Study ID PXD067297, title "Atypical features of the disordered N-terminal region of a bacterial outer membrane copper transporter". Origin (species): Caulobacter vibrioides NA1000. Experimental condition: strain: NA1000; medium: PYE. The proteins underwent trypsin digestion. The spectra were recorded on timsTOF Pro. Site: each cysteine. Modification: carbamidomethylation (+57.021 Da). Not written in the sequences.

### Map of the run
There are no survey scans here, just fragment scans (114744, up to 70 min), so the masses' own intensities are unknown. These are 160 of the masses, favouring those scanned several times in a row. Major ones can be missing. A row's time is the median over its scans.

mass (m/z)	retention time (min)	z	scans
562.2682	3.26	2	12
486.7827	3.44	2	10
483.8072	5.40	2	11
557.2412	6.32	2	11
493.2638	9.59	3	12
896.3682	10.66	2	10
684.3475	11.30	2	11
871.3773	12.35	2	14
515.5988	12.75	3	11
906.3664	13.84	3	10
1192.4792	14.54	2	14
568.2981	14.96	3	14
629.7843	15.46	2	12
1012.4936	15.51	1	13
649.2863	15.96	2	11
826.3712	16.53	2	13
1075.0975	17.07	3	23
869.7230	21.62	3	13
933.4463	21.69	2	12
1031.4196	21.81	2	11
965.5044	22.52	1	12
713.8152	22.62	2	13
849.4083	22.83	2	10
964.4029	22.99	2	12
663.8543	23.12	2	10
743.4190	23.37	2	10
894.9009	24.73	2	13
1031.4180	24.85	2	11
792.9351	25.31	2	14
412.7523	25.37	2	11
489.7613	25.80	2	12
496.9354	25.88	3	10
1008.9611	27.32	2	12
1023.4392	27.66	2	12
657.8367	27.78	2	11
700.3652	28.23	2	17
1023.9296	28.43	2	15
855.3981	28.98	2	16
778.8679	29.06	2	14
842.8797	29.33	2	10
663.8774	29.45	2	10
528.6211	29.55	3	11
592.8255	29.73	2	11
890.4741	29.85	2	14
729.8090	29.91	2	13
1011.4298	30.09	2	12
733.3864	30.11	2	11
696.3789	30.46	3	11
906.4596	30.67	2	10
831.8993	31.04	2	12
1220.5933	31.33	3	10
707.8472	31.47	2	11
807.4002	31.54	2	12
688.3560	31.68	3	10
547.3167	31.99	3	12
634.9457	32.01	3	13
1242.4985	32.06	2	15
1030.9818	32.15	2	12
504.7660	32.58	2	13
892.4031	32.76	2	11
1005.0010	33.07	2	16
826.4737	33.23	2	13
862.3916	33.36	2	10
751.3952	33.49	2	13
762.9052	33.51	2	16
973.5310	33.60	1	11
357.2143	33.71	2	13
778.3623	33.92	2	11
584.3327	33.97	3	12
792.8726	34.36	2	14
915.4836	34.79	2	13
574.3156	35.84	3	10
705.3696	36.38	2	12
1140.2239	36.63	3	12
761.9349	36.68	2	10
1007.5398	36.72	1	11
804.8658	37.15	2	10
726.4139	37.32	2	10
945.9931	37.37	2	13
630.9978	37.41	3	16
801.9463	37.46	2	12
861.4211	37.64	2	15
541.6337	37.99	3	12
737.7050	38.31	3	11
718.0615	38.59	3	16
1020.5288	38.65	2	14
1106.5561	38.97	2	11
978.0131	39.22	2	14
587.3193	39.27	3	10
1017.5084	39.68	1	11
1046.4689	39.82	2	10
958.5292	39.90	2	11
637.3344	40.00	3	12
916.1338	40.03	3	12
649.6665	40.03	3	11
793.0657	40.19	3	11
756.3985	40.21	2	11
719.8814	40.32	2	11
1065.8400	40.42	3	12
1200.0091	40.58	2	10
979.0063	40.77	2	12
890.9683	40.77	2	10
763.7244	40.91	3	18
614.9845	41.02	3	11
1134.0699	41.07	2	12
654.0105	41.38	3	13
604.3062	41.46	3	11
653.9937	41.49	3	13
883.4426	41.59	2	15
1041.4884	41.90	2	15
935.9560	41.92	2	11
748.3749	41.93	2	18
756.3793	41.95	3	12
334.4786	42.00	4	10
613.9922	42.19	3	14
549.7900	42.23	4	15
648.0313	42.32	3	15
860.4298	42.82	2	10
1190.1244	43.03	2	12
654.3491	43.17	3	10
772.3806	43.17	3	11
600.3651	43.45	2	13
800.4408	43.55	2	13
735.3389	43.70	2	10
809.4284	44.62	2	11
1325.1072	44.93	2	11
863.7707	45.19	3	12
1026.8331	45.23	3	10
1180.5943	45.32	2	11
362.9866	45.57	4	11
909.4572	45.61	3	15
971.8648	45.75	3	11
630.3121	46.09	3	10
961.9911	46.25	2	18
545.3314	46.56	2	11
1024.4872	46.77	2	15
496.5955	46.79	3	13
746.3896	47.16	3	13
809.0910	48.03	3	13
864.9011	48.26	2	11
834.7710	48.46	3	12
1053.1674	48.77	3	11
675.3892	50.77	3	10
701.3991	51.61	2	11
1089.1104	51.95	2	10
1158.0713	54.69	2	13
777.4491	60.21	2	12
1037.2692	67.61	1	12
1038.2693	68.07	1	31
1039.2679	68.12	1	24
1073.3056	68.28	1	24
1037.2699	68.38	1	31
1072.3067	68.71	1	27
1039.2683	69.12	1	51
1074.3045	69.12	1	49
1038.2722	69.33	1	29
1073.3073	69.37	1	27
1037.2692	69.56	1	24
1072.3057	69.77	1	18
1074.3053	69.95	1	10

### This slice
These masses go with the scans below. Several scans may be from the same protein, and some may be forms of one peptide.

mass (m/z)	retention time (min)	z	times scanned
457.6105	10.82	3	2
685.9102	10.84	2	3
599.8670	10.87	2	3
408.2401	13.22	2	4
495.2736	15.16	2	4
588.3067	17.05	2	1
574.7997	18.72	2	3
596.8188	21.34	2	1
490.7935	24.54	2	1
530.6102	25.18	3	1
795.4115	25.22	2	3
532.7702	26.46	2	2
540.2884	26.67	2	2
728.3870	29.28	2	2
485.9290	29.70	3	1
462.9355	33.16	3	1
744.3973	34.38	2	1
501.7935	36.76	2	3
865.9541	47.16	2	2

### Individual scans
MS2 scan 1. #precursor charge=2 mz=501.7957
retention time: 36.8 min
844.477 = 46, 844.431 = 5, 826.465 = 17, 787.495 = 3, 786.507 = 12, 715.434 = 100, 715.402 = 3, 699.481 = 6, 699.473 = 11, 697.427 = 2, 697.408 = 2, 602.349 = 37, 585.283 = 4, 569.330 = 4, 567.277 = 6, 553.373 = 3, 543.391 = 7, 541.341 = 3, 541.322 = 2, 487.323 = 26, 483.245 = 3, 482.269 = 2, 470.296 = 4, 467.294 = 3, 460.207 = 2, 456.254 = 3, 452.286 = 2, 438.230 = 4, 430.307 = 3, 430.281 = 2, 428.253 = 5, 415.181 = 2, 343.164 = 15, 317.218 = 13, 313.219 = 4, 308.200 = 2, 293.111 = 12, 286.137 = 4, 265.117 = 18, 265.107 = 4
Best match: DTSGVLLLGK (good, 90%)
From: Pseudouridine synthase (CCNA_02059, A0A0H3C9P6)
Peak identities:
844.477 = 46 n/a, 844.431 = 5 n/a, 826.465 = 17 n/a, 787.495 = 3 n/a, 786.507 = 12 y8, 715.434 = 100 n/a, 715.402 = 3 n/a, 699.481 = 6 n/a, 699.473 = 11 y7, 697.427 = 2 n/a, 697.408 = 2 n/a, 602.349 = 37 n/a, 585.283 = 4 n/a, 569.330 = 4 n/a, 567.277 = 6 n/a, 553.373 = 3 n/a, 543.391 = 7 y5, 541.341 = 3 n/a, 541.322 = 2 n/a, 487.323 = 26 n/a, 483.245 = 3 n/a, 482.269 = 2 n/a, 470.296 = 4 n/a, 467.294 = 3 n/a, 460.207 = 2 b5, 456.254 = 3 n/a, 452.286 = 2 n/a, 438.230 = 4 n/a, 430.307 = 3 y4, 430.281 = 2 n/a, 428.253 = 5 n/a, 415.181 = 2 n/a, 343.164 = 15 n/a, 317.218 = 13 y3, 313.219 = 4 y6-17^2+, 308.200 = 2 n/a, 293.111 = 12 n/a, 286.137 = 4 n/a, 265.117 = 18 n/a, 265.107 = 4 n/a

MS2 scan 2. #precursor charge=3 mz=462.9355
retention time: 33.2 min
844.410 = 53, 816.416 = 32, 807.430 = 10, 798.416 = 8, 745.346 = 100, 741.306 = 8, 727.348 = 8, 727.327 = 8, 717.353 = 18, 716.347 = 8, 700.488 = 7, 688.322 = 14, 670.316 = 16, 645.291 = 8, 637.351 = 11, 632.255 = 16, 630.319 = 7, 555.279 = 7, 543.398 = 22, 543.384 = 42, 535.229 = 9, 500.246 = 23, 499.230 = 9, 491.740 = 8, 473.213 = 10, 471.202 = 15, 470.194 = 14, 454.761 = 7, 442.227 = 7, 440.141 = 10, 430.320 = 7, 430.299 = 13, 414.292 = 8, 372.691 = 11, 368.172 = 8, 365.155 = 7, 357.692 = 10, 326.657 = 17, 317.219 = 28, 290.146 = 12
Against scan 1, the neutral mass is about 384.21 Da heavier. Recurring here: scan 1's y3, y4 and y5. Moved by the same mass: scan 1's b5 to 844.410 (b8 here).
Best match: LDRDTSGVLLLGK (firm, 99%)
From: Pseudouridine synthase (CCNA_02059, A0A0H3C9P6)
Peak identities:
844.410 = 53 b8, 816.416 = 32 a8, 807.430 = 10 n/a, 798.416 = 8 n/a, 745.346 = 100 b7, 741.306 = 8 n/a, 727.348 = 8 n/a, 727.327 = 8 b7-18, 717.353 = 18 a7, 716.347 = 8 n/a, 700.488 = 7 n/a, 688.322 = 14 b6, 670.316 = 16 b6-18, 645.291 = 8 n/a, 637.351 = 11 y12^2+, 632.255 = 16 n/a, 630.319 = 7 n/a, 555.279 = 7 n/a, 543.398 = 22 n/a, 543.384 = 42 y5, 535.229 = 9 n/a, 500.246 = 23 b4, 499.230 = 9 n/a, 491.740 = 8 n/a, 473.213 = 10 n/a, 471.202 = 15 n/a, 470.194 = 14 n/a, 454.761 = 7 n/a, 442.227 = 7 n/a, 440.141 = 10 n/a, 430.320 = 7 n/a, 430.299 = 13 y4, 414.292 = 8 n/a, 372.691 = 11 n/a, 368.172 = 8 n/a, 365.155 = 7 n/a, 357.692 = 10 n/a, 326.657 = 17 n/a, 317.219 = 28 y3, 290.146 = 12 n/a

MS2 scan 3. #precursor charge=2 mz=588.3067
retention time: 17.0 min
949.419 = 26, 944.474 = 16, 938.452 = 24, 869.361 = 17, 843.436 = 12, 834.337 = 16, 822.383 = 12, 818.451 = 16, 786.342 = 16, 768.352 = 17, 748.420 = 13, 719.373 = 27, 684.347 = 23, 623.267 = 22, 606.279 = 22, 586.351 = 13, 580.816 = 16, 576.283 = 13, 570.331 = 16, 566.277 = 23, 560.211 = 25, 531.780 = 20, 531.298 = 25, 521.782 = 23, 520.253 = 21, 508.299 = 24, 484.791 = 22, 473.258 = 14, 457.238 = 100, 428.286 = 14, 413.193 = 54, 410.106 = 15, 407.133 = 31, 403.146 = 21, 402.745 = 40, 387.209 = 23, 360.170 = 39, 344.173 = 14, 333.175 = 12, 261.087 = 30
Best match: GGKDVLICKAD (firm, 99%)
From: Uncharacterized protein (CCNA_02219, A0A0H3C9A3)
Peak identities:
949.419 = 26 n/a, 944.474 = 16 n/a, 938.452 = 24 n/a, 869.361 = 17 n/a, 843.436 = 12 b8, 834.337 = 16 n/a, 822.383 = 12 n/a, 818.451 = 16 n/a, 786.342 = 16 n/a, 768.352 = 17 n/a, 748.420 = 13 n/a, 719.373 = 27 y6, 684.347 = 23 n/a, 623.267 = 22 n/a, 606.279 = 22 n/a, 586.351 = 13 n/a, 580.816 = 16 n/a, 576.283 = 13 n/a, 570.331 = 16 n/a, 566.277 = 23 n/a, 560.211 = 25 n/a, 531.780 = 20 n/a, 531.298 = 25 n/a, 521.782 = 23 b10^2+, 520.253 = 21 n/a, 508.299 = 24 n/a, 484.791 = 22 n/a, 473.258 = 14 n/a, 457.238 = 100 b5, 428.286 = 14 n/a, 413.193 = 54 n/a, 410.106 = 15 n/a, 407.133 = 31 n/a, 403.146 = 21 n/a, 402.745 = 40 n/a, 387.209 = 23 n/a, 360.170 = 39 internal-CKA, 344.173 = 14 n/a, 333.175 = 12 y3, 261.087 = 30 n/a

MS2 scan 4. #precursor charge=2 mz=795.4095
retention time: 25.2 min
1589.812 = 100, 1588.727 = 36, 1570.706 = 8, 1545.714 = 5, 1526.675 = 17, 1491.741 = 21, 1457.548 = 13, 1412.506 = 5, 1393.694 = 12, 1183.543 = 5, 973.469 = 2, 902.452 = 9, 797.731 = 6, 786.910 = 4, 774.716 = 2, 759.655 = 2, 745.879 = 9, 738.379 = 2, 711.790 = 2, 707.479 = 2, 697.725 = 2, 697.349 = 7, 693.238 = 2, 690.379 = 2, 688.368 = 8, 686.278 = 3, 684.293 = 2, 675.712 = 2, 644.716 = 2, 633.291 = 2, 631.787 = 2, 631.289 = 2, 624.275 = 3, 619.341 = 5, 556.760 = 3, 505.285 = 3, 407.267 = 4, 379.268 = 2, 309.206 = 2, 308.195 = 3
Best match: VPPLPDAPDPSDKNK (good, 90%)
From: Pseudouridine synthase (CCNA_02059, A0A0H3C9P6)
Peak identities:
1589.812 = 100 parent, 1588.727 = 36 n/a, 1570.706 = 8 n/a, 1545.714 = 5 n/a, 1526.675 = 17 n/a, 1491.741 = 21 n/a, 1457.548 = 13 n/a, 1412.506 = 5 n/a, 1393.694 = 12 y13, 1183.543 = 5 y11, 973.469 = 2 n/a, 902.452 = 9 b9, 797.731 = 6 n/a, 786.910 = 4 parent-17^2+, 774.716 = 2 n/a, 759.655 = 2 n/a, 745.879 = 9 y14^2+, 738.379 = 2 n/a, 711.790 = 2 n/a, 707.479 = 2 n/a, 697.725 = 2 n/a, 697.349 = 7 y13^2+, 693.238 = 2 n/a, 690.379 = 2 b7, 688.368 = 8 y6, 686.278 = 3 n/a, 684.293 = 2 n/a, 675.712 = 2 n/a, 644.716 = 2 n/a, 633.291 = 2 n/a, 631.787 = 2 n/a, 631.289 = 2 n/a, 624.275 = 3 n/a, 619.341 = 5 b6, 556.760 = 3 n/a, 505.285 = 3 n/a, 407.267 = 4 b4, 379.268 = 2 a4, 309.206 = 2 n/a, 308.195 = 3 internal-PPL

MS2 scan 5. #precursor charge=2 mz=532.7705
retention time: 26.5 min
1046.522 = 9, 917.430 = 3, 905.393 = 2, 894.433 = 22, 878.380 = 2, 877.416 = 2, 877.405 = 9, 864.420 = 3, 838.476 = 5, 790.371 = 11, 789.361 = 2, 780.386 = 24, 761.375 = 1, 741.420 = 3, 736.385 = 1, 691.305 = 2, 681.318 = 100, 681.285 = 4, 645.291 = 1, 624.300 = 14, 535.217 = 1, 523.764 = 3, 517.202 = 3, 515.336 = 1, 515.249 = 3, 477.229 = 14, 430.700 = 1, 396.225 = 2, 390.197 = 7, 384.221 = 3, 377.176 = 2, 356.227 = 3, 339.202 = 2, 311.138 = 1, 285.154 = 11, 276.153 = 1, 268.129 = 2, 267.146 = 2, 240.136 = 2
Best match: GLNVGFSGGEK (firm, 99%)
From: ATP-dependent transporter SufC (sufC, A0A0H3C8K7)
Peak identities:
1046.522 = 9 n/a, 917.430 = 3 n/a, 905.393 = 2 n/a, 894.433 = 22 y9, 878.380 = 2 n/a, 877.416 = 2 n/a, 877.405 = 9 y9-17, 864.420 = 3 n/a, 838.476 = 5 n/a, 790.371 = 11 n/a, 789.361 = 2 n/a, 780.386 = 24 y8, 761.375 = 1 n/a, 741.420 = 3 n/a, 736.385 = 1 n/a, 691.305 = 2 n/a, 681.318 = 100 y7, 681.285 = 4 n/a, 645.291 = 1 n/a, 624.300 = 14 y6, 535.217 = 1 n/a, 523.764 = 3 parent-18^2+, 517.202 = 3 n/a, 515.336 = 1 n/a, 515.249 = 3 n/a, 477.229 = 14 y5, 430.700 = 1 n/a, 396.225 = 2 n/a, 390.197 = 7 y4, 384.221 = 3 b4, 377.176 = 2 n/a, 356.227 = 3 a4, 339.202 = 2 n/a, 311.138 = 1 n/a, 285.154 = 11 b3, 276.153 = 1 y2, 268.129 = 2 b3-17, 267.146 = 2 b3-18, 240.136 = 2 n/a

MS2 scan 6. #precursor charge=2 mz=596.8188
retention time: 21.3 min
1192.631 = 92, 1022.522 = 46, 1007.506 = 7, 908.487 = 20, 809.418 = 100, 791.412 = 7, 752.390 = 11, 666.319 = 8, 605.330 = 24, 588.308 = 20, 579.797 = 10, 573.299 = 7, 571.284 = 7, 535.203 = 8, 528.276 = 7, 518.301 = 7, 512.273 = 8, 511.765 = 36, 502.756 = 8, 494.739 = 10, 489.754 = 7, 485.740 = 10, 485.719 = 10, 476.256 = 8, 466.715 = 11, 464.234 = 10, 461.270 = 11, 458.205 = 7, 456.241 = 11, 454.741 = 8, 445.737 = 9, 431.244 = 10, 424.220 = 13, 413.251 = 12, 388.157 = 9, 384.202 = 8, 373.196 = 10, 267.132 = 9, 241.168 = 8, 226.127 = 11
Against scan 5, this peptide measures about 128.10 Da heavier. Shifted by that mass: that scan's y4 to 518.301 (y5 here), y5 to 605.330 (y6 here), y6 to 752.390 (y7 here), y7 to 809.418 (y8 here), y8 to 908.487 (y9 here).
Best match: GLNVGFSGGEKK (firm, 99%)
From: ATP-dependent transporter SufC (sufC, A0A0H3C8K7)
Peak identities:
1192.631 = 92 parent, 1022.522 = 46 y10, 1007.506 = 7 n/a, 908.487 = 20 y9, 809.418 = 100 y8, 791.412 = 7 y8-18, 752.390 = 11 y7, 666.319 = 8 n/a, 605.330 = 24 y6, 588.308 = 20 b6, 579.797 = 10 n/a, 573.299 = 7 n/a, 571.284 = 7 b6-17, 535.203 = 8 n/a, 528.276 = 7 n/a, 518.301 = 7 y5, 512.273 = 8 n/a, 511.765 = 36 y10^2+, 502.756 = 8 y10-18^2+, 494.739 = 10 n/a, 489.754 = 7 n/a, 485.740 = 10 n/a, 485.719 = 10 n/a, 476.256 = 8 n/a, 466.715 = 11 n/a, 464.234 = 10 n/a, 461.270 = 11 y4, 458.205 = 7 n/a, 456.241 = 11 n/a, 454.741 = 8 y9^2+, 445.737 = 9 y9-18^2+, 431.244 = 10 n/a, 424.220 = 13 b5-17, 413.251 = 12 n/a, 388.157 = 9 n/a, 384.202 = 8 n/a, 373.196 = 10 n/a, 267.132 = 9 n/a, 241.168 = 8 n/a, 226.127 = 11 n/a

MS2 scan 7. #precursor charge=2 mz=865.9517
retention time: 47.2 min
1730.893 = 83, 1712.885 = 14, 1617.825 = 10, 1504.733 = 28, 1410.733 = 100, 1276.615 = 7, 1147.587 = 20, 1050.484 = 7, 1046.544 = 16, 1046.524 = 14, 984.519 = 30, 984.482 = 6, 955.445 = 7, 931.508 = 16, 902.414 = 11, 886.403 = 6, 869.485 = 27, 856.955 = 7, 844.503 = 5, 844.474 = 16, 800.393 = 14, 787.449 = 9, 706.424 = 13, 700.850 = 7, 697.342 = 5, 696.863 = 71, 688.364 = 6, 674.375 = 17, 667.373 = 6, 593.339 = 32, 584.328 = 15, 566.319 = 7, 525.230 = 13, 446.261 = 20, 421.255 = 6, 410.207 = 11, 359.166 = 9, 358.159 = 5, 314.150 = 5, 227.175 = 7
Best match: LILDETDSGLDIDALK (firm, 99%)
From: ATP-dependent transporter SufC (sufC, A0A0H3C8K7)
Peak identities:
1730.893 = 83 parent, 1712.885 = 14 n/a, 1617.825 = 10 y15, 1504.733 = 28 y14, 1410.733 = 100 n/a, 1276.615 = 7 y12, 1147.587 = 20 y11, 1050.484 = 7 n/a, 1046.544 = 16 y10, 1046.524 = 14 n/a, 984.519 = 30 n/a, 984.482 = 6 n/a, 955.445 = 7 n/a, 931.508 = 16 y9, 902.414 = 11 n/a, 886.403 = 6 n/a, 869.485 = 27 n/a, 856.955 = 7 parent-18^2+, 844.503 = 5 n/a, 844.474 = 16 y8, 800.393 = 14 b7, 787.449 = 9 y7, 706.424 = 13 n/a, 700.850 = 7 n/a, 697.342 = 5 n/a, 696.863 = 71 n/a, 688.364 = 6 n/a, 674.375 = 17 y6, 667.373 = 6 b6-18, 593.339 = 32 n/a, 584.328 = 15 b5, 566.319 = 7 b5-18, 525.230 = 13 n/a, 446.261 = 20 y4, 421.255 = 6 n/a, 410.207 = 11 n/a, 359.166 = 9 n/a, 358.159 = 5 internal-LDE, 314.150 = 5 n/a, 227.175 = 7 b2

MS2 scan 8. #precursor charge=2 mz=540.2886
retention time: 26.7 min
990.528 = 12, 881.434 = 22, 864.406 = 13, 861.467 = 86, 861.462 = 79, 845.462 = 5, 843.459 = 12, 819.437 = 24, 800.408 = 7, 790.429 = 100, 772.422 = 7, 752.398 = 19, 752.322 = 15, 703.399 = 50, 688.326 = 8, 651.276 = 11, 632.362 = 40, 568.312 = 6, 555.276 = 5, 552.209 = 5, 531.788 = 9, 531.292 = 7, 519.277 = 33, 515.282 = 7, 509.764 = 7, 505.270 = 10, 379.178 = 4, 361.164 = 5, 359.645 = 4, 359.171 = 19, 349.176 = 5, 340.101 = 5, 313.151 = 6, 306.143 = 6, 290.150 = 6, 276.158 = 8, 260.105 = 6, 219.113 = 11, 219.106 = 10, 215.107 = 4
Best match: AFASAITAAEK (firm, 99%)
From: Uncharacterized protein (CCNA_02219, A0A0H3C9A3)
Peak identities:
990.528 = 12 y10-18, 881.434 = 22 n/a, 864.406 = 13 n/a, 861.467 = 86 y9, 861.462 = 79 n/a, 845.462 = 5 n/a, 843.459 = 12 y9-18, 819.437 = 24 n/a, 800.408 = 7 n/a, 790.429 = 100 y8, 772.422 = 7 y8-18, 752.398 = 19 n/a, 752.322 = 15 n/a, 703.399 = 50 y7, 688.326 = 8 n/a, 651.276 = 11 n/a, 632.362 = 40 y6, 568.312 = 6 n/a, 555.276 = 5 n/a, 552.209 = 5 n/a, 531.788 = 9 n/a, 531.292 = 7 n/a, 519.277 = 33 y5, 515.282 = 7 n/a, 509.764 = 7 n/a, 505.270 = 10 n/a, 379.178 = 4 n/a, 361.164 = 5 n/a, 359.645 = 4 n/a, 359.171 = 19 b4-18, 349.176 = 5 n/a, 340.101 = 5 n/a, 313.151 = 6 n/a, 306.143 = 6 internal-FAS, 290.150 = 6 b3, 276.158 = 8 y2, 260.105 = 6 n/a, 219.113 = 11 b2, 219.106 = 10 n/a, 215.107 = 4 n/a

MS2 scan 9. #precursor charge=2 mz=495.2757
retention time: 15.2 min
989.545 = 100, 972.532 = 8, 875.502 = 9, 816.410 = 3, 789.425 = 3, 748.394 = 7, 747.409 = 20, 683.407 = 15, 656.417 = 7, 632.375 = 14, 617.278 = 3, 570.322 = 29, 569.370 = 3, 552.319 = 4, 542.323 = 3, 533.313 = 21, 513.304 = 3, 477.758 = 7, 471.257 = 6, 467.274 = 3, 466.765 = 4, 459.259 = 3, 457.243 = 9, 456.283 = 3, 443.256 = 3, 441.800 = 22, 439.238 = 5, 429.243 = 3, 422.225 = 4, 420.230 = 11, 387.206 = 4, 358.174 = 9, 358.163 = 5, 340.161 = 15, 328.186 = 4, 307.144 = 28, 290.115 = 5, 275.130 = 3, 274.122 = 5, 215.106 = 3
Best match: GGKDVLICK (firm, 99%)
From: Uncharacterized protein (CCNA_02219, A0A0H3C9A3)
Peak identities:
989.545 = 100 parent, 972.532 = 8 n/a, 875.502 = 9 y7, 816.410 = 3 n/a, 789.425 = 3 n/a, 748.394 = 7 n/a, 747.409 = 20 y6, 683.407 = 15 b7, 656.417 = 7 n/a, 632.375 = 14 y5, 617.278 = 3 n/a, 570.322 = 29 b6, 569.370 = 3 n/a, 552.319 = 4 b6-18, 542.323 = 3 n/a, 533.313 = 21 y4, 513.304 = 3 n/a, 477.758 = 7 n/a, 471.257 = 6 n/a, 467.274 = 3 n/a, 466.765 = 4 y8^2+, 459.259 = 3 n/a, 457.243 = 9 b5, 456.283 = 3 internal-KDVL, 443.256 = 3 n/a, 441.800 = 22 n/a, 439.238 = 5 b5-18, 429.243 = 3 y7-18^2+, 422.225 = 4 b8^2+, 420.230 = 11 y3, 387.206 = 4 internal-LIC, 358.174 = 9 b4, 358.163 = 5 n/a, 340.161 = 15 b4-18, 328.186 = 4 internal-DVL, 307.144 = 28 y2, 290.115 = 5 y2-17, 275.130 = 3 n/a, 274.122 = 5 internal-IC, 215.106 = 3 n/a

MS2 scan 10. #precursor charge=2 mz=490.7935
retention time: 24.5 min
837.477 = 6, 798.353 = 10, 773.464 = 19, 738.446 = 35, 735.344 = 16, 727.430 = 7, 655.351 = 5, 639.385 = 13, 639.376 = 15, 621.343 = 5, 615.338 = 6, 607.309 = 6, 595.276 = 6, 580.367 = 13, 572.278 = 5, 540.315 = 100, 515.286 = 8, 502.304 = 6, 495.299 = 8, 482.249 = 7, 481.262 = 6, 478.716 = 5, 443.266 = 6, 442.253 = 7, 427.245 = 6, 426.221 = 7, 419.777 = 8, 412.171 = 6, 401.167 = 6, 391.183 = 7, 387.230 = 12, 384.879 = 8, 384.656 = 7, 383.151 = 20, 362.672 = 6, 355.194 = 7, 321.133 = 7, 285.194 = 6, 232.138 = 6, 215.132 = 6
Best match: ELVVPAQPK (firm, 99%)
From: Pseudouridine synthase (CCNA_02059, A0A0H3C9P6)
Peak identities:
837.477 = 6 n/a, 798.353 = 10 n/a, 773.464 = 19 n/a, 738.446 = 35 y7, 735.344 = 16 n/a, 727.430 = 7 n/a, 655.351 = 5 n/a, 639.385 = 13 y6, 639.376 = 15 n/a, 621.343 = 5 n/a, 615.338 = 6 n/a, 607.309 = 6 n/a, 595.276 = 6 n/a, 580.367 = 13 n/a, 572.278 = 5 n/a, 540.315 = 100 y5, 515.286 = 8 n/a, 502.304 = 6 n/a, 495.299 = 8 n/a, 482.249 = 7 n/a, 481.262 = 6 n/a, 478.716 = 5 n/a, 443.266 = 6 y4, 442.253 = 7 n/a, 427.245 = 6 n/a, 426.221 = 7 n/a, 419.777 = 8 n/a, 412.171 = 6 n/a, 401.167 = 6 n/a, 391.183 = 7 n/a, 387.230 = 12 n/a, 384.879 = 8 n/a, 384.656 = 7 n/a, 383.151 = 20 n/a, 362.672 = 6 n/a, 355.194 = 7 y3-17, 321.133 = 7 n/a, 285.194 = 6 n/a, 232.138 = 6 n/a, 215.132 = 6 n/a

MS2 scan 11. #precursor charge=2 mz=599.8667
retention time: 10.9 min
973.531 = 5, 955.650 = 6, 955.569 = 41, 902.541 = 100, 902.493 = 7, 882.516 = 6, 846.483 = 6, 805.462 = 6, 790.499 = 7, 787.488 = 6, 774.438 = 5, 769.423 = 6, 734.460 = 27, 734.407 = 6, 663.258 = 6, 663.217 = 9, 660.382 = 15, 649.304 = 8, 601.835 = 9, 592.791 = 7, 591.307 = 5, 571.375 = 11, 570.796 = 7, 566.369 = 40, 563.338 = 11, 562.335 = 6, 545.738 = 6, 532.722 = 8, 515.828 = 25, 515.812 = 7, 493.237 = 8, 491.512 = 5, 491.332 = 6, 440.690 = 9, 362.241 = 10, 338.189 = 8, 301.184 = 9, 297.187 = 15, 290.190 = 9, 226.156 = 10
Best match: PAKPAPAPPKPK (firm, 99%)
From: Uncharacterized protein (CCNA_02219, A0A0H3C9A3)
Peak identities:
973.531 = 5 n/a, 955.650 = 6 n/a, 955.569 = 41 b10, 902.541 = 100 y9, 902.493 = 7 n/a, 882.516 = 6 n/a, 846.483 = 6 n/a, 805.462 = 6 n/a, 790.499 = 7 n/a, 787.488 = 6 n/a, 774.438 = 5 n/a, 769.423 = 6 n/a, 734.460 = 27 y7, 734.407 = 6 n/a, 663.258 = 6 n/a, 663.217 = 9 n/a, 660.382 = 15 n/a, 649.304 = 8 n/a, 601.835 = 9 n/a, 592.791 = 7 n/a, 591.307 = 5 n/a, 571.375 = 11 n/a, 570.796 = 7 n/a, 566.369 = 40 y5, 563.338 = 11 n/a, 562.335 = 6 b6, 545.738 = 6 n/a, 532.722 = 8 n/a, 515.828 = 25 y10^2+, 515.812 = 7 n/a, 493.237 = 8 n/a, 491.512 = 5 n/a, 491.332 = 6 n/a, 440.690 = 9 n/a, 362.241 = 10 n/a, 338.189 = 8 n/a, 301.184 = 9 n/a, 297.187 = 15 b3, 290.190 = 9 n/a, 226.156 = 10 y2-18

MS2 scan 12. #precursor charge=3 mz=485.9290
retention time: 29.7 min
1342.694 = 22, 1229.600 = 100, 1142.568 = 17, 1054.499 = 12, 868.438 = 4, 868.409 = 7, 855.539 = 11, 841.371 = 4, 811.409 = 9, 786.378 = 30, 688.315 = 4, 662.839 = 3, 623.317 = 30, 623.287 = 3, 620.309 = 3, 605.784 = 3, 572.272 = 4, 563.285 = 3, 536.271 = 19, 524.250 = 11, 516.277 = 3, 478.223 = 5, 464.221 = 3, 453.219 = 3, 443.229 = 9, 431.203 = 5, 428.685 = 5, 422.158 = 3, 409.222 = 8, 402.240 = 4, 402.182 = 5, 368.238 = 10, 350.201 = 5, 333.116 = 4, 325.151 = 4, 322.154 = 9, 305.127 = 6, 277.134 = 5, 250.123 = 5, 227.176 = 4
Best match: LLSAWGEGVDRPR (firm, 99%)
From: Pseudouridine synthase (CCNA_02059, A0A0H3C9P6)
Peak identities:
1342.694 = 22 y12, 1229.600 = 100 y11, 1142.568 = 17 y10, 1054.499 = 12 y9-17, 868.438 = 4 y8-17, 868.409 = 7 n/a, 855.539 = 11 n/a, 841.371 = 4 n/a, 811.409 = 9 y7-17, 786.378 = 30 n/a, 688.315 = 4 n/a, 662.839 = 3 y12-18^2+, 623.317 = 30 n/a, 623.287 = 3 n/a, 620.309 = 3 n/a, 605.784 = 3 n/a, 572.272 = 4 n/a, 563.285 = 3 y10-17^2+, 536.271 = 19 y9^2+, 524.250 = 11 n/a, 516.277 = 3 n/a, 478.223 = 5 n/a, 464.221 = 3 n/a, 453.219 = 3 n/a, 443.229 = 9 y8^2+, 431.203 = 5 n/a, 428.685 = 5 n/a, 422.158 = 3 n/a, 409.222 = 8 n/a, 402.240 = 4 n/a, 402.182 = 5 n/a, 368.238 = 10 n/a, 350.201 = 5 y6^2+, 333.116 = 4 n/a, 325.151 = 4 n/a, 322.154 = 9 n/a, 305.127 = 6 n/a, 277.134 = 5 n/a, 250.123 = 5 n/a, 227.176 = 4 b2
Further peaks fit a co-eluting peptide: WYVDAYR, 2+, precursor 486.73. Ions: y3 409.222, y4 524.250, y5 623.317, y6 786.378

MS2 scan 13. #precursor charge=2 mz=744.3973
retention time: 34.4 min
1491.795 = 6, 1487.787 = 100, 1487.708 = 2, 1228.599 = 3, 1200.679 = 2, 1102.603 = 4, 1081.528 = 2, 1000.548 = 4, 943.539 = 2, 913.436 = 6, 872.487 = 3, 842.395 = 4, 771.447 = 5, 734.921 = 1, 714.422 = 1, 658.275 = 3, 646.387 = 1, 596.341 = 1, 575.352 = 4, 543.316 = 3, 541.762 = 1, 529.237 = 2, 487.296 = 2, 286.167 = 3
Best match: ARGEDEIAAPAFLK (good, 90%)
From: ATP-dependent transporter SufC (sufC, A0A0H3C8K7)
Peak identities:
1491.795 = 6 n/a, 1487.787 = 100 parent, 1487.708 = 2 n/a, 1228.599 = 3 b12, 1200.679 = 2 n/a, 1102.603 = 4 n/a, 1081.528 = 2 b11, 1000.548 = 4 n/a, 943.539 = 2 n/a, 913.436 = 6 b9, 872.487 = 3 n/a, 842.395 = 4 b8, 771.447 = 5 n/a, 734.921 = 1 n/a, 714.422 = 1 n/a, 658.275 = 3 b6, 646.387 = 1 y6, 596.341 = 1 n/a, 575.352 = 4 y5, 543.316 = 3 n/a, 541.762 = 1 n/a, 529.237 = 2 b5, 487.296 = 2 n/a, 286.167 = 3 n/a
Further peaks fit a co-eluting peptide: TALVTGATGGIGGAIAR, 2+, precursor 743.42. Ions: y5 487.296, b6 543.316, y8 714.422, y9 771.447, y10 872.487, y12 1000.548

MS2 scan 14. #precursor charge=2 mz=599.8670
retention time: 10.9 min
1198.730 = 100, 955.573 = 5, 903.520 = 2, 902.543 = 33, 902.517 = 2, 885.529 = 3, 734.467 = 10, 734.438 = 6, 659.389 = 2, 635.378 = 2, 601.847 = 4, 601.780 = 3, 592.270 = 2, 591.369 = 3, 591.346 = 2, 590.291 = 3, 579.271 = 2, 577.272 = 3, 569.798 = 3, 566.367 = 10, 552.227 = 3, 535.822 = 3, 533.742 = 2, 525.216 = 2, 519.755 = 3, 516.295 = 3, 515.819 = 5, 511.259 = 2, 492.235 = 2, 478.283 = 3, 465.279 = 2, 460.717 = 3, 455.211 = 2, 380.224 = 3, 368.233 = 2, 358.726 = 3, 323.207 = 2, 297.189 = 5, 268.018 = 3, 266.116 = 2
The same precursor as scan 11 and at about the same time. Recurring here: that scan's b3, b10, y5, y7, y9 and y10^2+.
Best match: PAKPAPAPPKPK (tentative, 60%)
From: Uncharacterized protein (CCNA_02219, A0A0H3C9A3), if the peptide is right
Peak identities:
1198.730 = 100 parent, 955.573 = 5 b10, 903.520 = 2 n/a, 902.543 = 33 y9, 902.517 = 2 n/a, 885.529 = 3 y9-17, 734.467 = 10 y7, 734.438 = 6 n/a, 659.389 = 2 n/a, 635.378 = 2 n/a, 601.847 = 4 n/a, 601.780 = 3 n/a, 592.270 = 2 n/a, 591.369 = 3 n/a, 591.346 = 2 parent-17^2+, 590.291 = 3 n/a, 579.271 = 2 n/a, 577.272 = 3 n/a, 569.798 = 3 n/a, 566.367 = 10 y5, 552.227 = 3 n/a, 535.822 = 3 n/a, 533.742 = 2 n/a, 525.216 = 2 n/a, 519.755 = 3 n/a, 516.295 = 3 n/a, 515.819 = 5 y10^2+, 511.259 = 2 n/a, 492.235 = 2 n/a, 478.283 = 3 b10^2+, 465.279 = 2 b5, 460.717 = 3 n/a, 455.211 = 2 n/a, 380.224 = 3 n/a, 368.233 = 2 n/a, 358.726 = 3 n/a, 323.207 = 2 internal-PPK, 297.189 = 5 b3, 268.018 = 3 n/a, 266.116 = 2 n/a

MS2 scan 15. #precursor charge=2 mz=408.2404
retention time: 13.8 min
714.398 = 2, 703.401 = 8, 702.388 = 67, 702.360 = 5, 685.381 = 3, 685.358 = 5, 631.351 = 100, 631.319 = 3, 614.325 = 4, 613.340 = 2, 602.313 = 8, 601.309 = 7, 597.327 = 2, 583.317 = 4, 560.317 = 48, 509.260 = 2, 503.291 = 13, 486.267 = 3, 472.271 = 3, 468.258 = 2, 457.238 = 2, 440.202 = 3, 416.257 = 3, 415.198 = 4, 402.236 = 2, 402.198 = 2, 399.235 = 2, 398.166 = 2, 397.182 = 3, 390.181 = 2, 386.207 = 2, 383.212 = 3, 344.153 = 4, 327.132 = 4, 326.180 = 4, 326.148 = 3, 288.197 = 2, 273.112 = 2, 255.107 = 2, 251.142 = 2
Best match: LAAGSQIR (firm, 99%)
From: Pseudouridine synthase (CCNA_02059, A0A0H3C9P6)
Peak identities:
714.398 = 2 n/a, 703.401 = 8 n/a, 702.388 = 67 y7, 702.360 = 5 n/a, 685.381 = 3 n/a, 685.358 = 5 y7-17, 631.351 = 100 y6, 631.319 = 3 n/a, 614.325 = 4 y6-17, 613.340 = 2 y6-18, 602.313 = 8 n/a, 601.309 = 7 n/a, 597.327 = 2 n/a, 583.317 = 4 n/a, 560.317 = 48 y5, 509.260 = 2 n/a, 503.291 = 13 y4, 486.267 = 3 y4-17, 472.271 = 3 n/a, 468.258 = 2 n/a, 457.238 = 2 n/a, 440.202 = 3 n/a, 416.257 = 3 y3, 415.198 = 4 n/a, 402.236 = 2 n/a, 402.198 = 2 n/a, 399.235 = 2 parent-18^2+, 398.166 = 2 n/a, 397.182 = 3 n/a, 390.181 = 2 n/a, 386.207 = 2 n/a, 383.212 = 3 n/a, 344.153 = 4 n/a, 327.132 = 4 n/a, 326.180 = 4 n/a, 326.148 = 3 n/a, 288.197 = 2 n/a, 273.112 = 2 n/a, 255.107 = 2 n/a, 251.142 = 2 n/a

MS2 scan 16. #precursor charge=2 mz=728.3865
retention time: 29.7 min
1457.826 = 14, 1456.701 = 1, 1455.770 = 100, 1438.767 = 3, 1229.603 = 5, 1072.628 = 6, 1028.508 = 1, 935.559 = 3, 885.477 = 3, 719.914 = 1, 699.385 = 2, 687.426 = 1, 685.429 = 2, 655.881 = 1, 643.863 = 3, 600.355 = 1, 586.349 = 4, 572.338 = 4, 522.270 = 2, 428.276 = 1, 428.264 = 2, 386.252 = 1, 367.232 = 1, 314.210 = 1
Best match: LLSAWGEGVDRPR (good, 90%)
From: Pseudouridine synthase (CCNA_02059, A0A0H3C9P6)
Peak identities:
1457.826 = 14 n/a, 1456.701 = 1 n/a, 1455.770 = 100 parent, 1438.767 = 3 n/a, 1229.603 = 5 y11, 1072.628 = 6 n/a, 1028.508 = 1 b10, 935.559 = 3 n/a, 885.477 = 3 n/a, 719.914 = 1 n/a, 699.385 = 2 y6, 687.426 = 1 n/a, 685.429 = 2 n/a, 655.881 = 1 n/a, 643.863 = 3 n/a, 600.355 = 1 n/a, 586.349 = 4 n/a, 572.338 = 4 n/a, 522.270 = 2 n/a, 428.276 = 1 y3, 428.264 = 2 n/a, 386.252 = 1 n/a, 367.232 = 1 b4-18, 314.210 = 1 b3
Further peaks fit a co-eluting peptide: VADVHHLLPASGLK, 2+, precursor 728.92. Ions: b5 522.270, y6 572.338, y7 685.429, y10 1072.628

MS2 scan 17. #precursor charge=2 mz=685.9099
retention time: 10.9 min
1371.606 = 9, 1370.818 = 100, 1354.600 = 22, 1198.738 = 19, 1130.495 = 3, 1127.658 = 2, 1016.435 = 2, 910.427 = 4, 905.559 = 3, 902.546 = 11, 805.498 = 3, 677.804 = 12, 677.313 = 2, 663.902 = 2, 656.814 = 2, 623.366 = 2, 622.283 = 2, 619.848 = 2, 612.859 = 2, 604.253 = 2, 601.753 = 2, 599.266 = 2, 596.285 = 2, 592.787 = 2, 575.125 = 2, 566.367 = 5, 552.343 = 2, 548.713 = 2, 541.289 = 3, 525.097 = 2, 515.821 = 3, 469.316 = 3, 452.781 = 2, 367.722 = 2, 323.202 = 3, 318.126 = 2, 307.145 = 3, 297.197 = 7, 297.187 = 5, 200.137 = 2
Relative to scan 11, this peptide measures about 172.09 Da heavier. Recurring here: scan 11's y5, y9 and y10^2+. Shifted by that mass: scan 11's b10 to 1127.658 (b12 here).
Best match: TAPAKPAPAPPKPK (firm, 99%)
From: Uncharacterized protein (CCNA_02219, A0A0H3C9A3)
Peak identities:
1371.606 = 9 n/a, 1370.818 = 100 parent, 1354.600 = 22 n/a, 1198.738 = 19 y12, 1130.495 = 3 n/a, 1127.658 = 2 b12, 1016.435 = 2 n/a, 910.427 = 4 n/a, 905.559 = 3 n/a, 902.546 = 11 y9, 805.498 = 3 y8, 677.804 = 12 n/a, 677.313 = 2 n/a, 663.902 = 2 n/a, 656.814 = 2 n/a, 623.366 = 2 n/a, 622.283 = 2 n/a, 619.848 = 2 n/a, 612.859 = 2 b13^2+, 604.253 = 2 n/a, 601.753 = 2 n/a, 599.266 = 2 n/a, 596.285 = 2 n/a, 592.787 = 2 n/a, 575.125 = 2 n/a, 566.367 = 5 y5, 552.343 = 2 n/a, 548.713 = 2 n/a, 541.289 = 3 n/a, 525.097 = 2 n/a, 515.821 = 3 y10^2+, 469.316 = 3 y4, 452.781 = 2 n/a, 367.722 = 2 n/a, 323.202 = 3 n/a, 318.126 = 2 n/a, 307.145 = 3 n/a, 297.197 = 7 n/a, 297.187 = 5 n/a, 200.137 = 2 n/a

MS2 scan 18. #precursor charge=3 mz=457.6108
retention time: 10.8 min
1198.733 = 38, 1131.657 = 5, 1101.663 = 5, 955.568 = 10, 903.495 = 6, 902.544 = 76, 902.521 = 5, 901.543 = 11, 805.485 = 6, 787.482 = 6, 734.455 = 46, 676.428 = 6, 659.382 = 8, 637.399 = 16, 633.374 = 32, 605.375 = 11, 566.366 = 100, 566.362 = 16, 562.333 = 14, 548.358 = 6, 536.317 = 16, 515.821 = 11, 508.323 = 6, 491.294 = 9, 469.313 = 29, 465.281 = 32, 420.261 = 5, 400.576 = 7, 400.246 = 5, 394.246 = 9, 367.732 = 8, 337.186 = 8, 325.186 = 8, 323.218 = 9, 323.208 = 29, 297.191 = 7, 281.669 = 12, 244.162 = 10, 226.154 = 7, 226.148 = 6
The same neutral mass as scan 17, in a different charge state and at about the same time. The peaks in common include that scan's y4, y5, y8, y9, y10^2+ and y12.
Best match: TAPAKPAPAPPKPK (firm, 99%)
From: Uncharacterized protein (CCNA_02219, A0A0H3C9A3)
Peak identities:
1198.733 = 38 y12, 1131.657 = 5 n/a, 1101.663 = 5 y11, 955.568 = 10 n/a, 903.495 = 6 n/a, 902.544 = 76 y9, 902.521 = 5 b10, 901.543 = 11 n/a, 805.485 = 6 y8, 787.482 = 6 n/a, 734.455 = 46 y7, 676.428 = 6 n/a, 659.382 = 8 n/a, 637.399 = 16 y6, 633.374 = 32 n/a, 605.375 = 11 n/a, 566.366 = 100 y5, 566.362 = 16 n/a, 562.333 = 14 internal-PAKPAP, 548.358 = 6 n/a, 536.317 = 16 n/a, 515.821 = 11 y10^2+, 508.323 = 6 n/a, 491.294 = 9 internal-PAPPK, 469.313 = 29 y4, 465.281 = 32 internal-PAKPA, 420.261 = 5 internal-PPKP, 400.576 = 7 n/a, 400.246 = 5 y12^3+, 394.246 = 9 internal-PAKP, 367.732 = 8 y7^2+, 337.186 = 8 internal-PAPA, 325.186 = 8 n/a, 323.218 = 9 n/a, 323.208 = 29 internal-PPK, 297.191 = 7 internal-PAK, 281.669 = 12 n/a, 244.162 = 10 y2, 226.154 = 7 y2-18, 226.148 = 6 n/a

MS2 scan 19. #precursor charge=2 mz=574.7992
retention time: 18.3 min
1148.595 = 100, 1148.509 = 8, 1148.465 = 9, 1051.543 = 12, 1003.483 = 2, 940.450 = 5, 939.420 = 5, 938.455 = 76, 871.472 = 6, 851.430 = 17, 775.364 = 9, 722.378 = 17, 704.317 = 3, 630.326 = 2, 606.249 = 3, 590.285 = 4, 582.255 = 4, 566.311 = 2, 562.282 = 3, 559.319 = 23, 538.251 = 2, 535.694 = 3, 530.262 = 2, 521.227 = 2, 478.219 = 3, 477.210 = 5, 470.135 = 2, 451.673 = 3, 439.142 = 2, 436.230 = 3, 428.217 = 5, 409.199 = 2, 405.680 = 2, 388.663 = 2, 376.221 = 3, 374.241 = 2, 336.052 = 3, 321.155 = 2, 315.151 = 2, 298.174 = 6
Best match: PISEYGGAQVK (firm, 99%)
From: Uncharacterized protein (CCNA_02219, A0A0H3C9A3)
Peak identities:
1148.595 = 100 parent, 1148.509 = 8 n/a, 1148.465 = 9 n/a, 1051.543 = 12 y10, 1003.483 = 2 n/a, 940.450 = 5 n/a, 939.420 = 5 n/a, 938.455 = 76 y9, 871.472 = 6 n/a, 851.430 = 17 y8, 775.364 = 9 b8, 722.378 = 17 y7, 704.317 = 3 b7, 630.326 = 2 n/a, 606.249 = 3 n/a, 590.285 = 4 b5, 582.255 = 4 n/a, 566.311 = 2 n/a, 562.282 = 3 n/a, 559.319 = 23 y6, 538.251 = 2 n/a, 535.694 = 3 n/a, 530.262 = 2 n/a, 521.227 = 2 n/a, 478.219 = 3 n/a, 477.210 = 5 n/a, 470.135 = 2 n/a, 451.673 = 3 n/a, 439.142 = 2 n/a, 436.230 = 3 n/a, 428.217 = 5 n/a, 409.199 = 2 n/a, 405.680 = 2 n/a, 388.663 = 2 n/a, 376.221 = 3 n/a, 374.241 = 2 y3, 336.052 = 3 n/a, 321.155 = 2 n/a, 315.151 = 2 n/a, 298.174 = 6 b3

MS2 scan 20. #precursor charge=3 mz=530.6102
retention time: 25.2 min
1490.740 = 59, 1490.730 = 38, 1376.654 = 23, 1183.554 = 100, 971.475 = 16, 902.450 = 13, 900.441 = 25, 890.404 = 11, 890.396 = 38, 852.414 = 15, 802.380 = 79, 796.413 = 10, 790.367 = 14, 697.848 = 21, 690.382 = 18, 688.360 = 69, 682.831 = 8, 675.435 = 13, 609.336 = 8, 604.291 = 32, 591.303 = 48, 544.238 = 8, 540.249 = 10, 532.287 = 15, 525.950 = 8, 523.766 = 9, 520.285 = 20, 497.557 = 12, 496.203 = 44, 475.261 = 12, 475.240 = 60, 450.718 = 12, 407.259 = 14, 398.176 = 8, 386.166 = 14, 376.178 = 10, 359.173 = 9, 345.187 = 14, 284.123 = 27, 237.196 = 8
The same neutral mass as scan 4, in a different charge state and at about the same time. Shared peaks include scan 4's b4, b7, b9, y6 and y11.
Best match: VPPLPDAPDPSDKNK (good, 90%)
From: Pseudouridine synthase (CCNA_02059, A0A0H3C9P6)
Peak identities:
1490.740 = 59 y14, 1490.730 = 38 n/a, 1376.654 = 23 y13-17, 1183.554 = 100 y11, 971.475 = 16 y9, 902.450 = 13 b9, 900.441 = 25 y8, 890.404 = 11 n/a, 890.396 = 38 n/a, 852.414 = 15 n/a, 802.380 = 79 n/a, 796.413 = 10 n/a, 790.367 = 14 n/a, 697.848 = 21 n/a, 690.382 = 18 b7, 688.360 = 69 y6, 682.831 = 8 n/a, 675.435 = 13 n/a, 609.336 = 8 n/a, 604.291 = 32 n/a, 591.303 = 48 y5, 544.238 = 8 n/a, 540.249 = 10 n/a, 532.287 = 15 n/a, 525.950 = 8 n/a, 523.766 = 9 n/a, 520.285 = 20 n/a, 497.557 = 12 n/a, 496.203 = 44 internal-PDAPD, 475.261 = 12 n/a, 475.240 = 60 n/a, 450.718 = 12 y8^2+, 407.259 = 14 b4, 398.176 = 8 n/a, 386.166 = 14 n/a, 376.178 = 10 n/a, 359.173 = 9 n/a, 345.187 = 14 n/a, 284.123 = 27 internal-PDA, 237.196 = 8 n/a

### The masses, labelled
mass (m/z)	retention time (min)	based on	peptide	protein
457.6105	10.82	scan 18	TAPAKPAPAPPKPK	Uncharacterized protein (A0A0H3C9A3)
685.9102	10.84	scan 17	TAPAKPAPAPPKPK	Uncharacterized protein (A0A0H3C9A3)
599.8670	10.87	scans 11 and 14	PAKPAPAPPKPK	Uncharacterized protein (A0A0H3C9A3)
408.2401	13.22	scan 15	LAAGSQIR	Pseudouridine synthase (A0A0H3C9P6)
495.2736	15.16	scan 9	GGKDVLICK	Uncharacterized protein (A0A0H3C9A3)
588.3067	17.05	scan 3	GGKDVLICKAD	Uncharacterized protein (A0A0H3C9A3)
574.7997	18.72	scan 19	PISEYGGAQVK	Uncharacterized protein (A0A0H3C9A3)
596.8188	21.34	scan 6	GLNVGFSGGEKK	sufC
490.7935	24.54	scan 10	ELVVPAQPK	Pseudouridine synthase (A0A0H3C9P6)
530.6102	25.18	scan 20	VPPLPDAPDPSDKNK	Pseudouridine synthase (A0A0H3C9P6)
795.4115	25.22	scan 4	VPPLPDAPDPSDKNK	Pseudouridine synthase (A0A0H3C9P6)
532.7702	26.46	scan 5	GLNVGFSGGEK	sufC
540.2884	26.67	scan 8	AFASAITAAEK	Uncharacterized protein (A0A0H3C9A3)
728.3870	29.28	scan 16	LLSAWGEGVDRPR	Pseudouridine synthase (A0A0H3C9P6)
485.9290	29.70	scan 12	LLSAWGEGVDRPR	Pseudouridine synthase (A0A0H3C9P6)
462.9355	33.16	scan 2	LDRDTSGVLLLGK	Pseudouridine synthase (A0A0H3C9P6)
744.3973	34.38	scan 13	ARGEDEIAAPAFLK	sufC
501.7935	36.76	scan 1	DTSGVLLLGK	Pseudouridine synthase (A0A0H3C9P6)
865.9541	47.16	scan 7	LILDETDSGLDIDALK	sufC

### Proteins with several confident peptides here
- Scans 1, 2, 4, 10, 12, 15, 16 and 20: 6 peptides of Pseudouridine synthase (CCNA_02059, A0A0H3C9P6). These scans cover residues 58-80, 124-136, 141-153 and 202-210 of its 331 residues.
- Scans 3, 8, 9, 11, 17, 18 and 19: 6 peptides of Uncharacterized protein (CCNA_02219, A0A0H3C9A3). These scans cover residues 88-98, 103-113, 205-218 and 252-262 of its 262 residues. Scan 14 may belong here too.
- Scans 5, 6, 7 and 13: 4 peptides of ATP-dependent transporter SufC (sufC, A0A0H3C8K7). These scans cover residues 109-122, 141-152 and 167-182 of its 249 residues.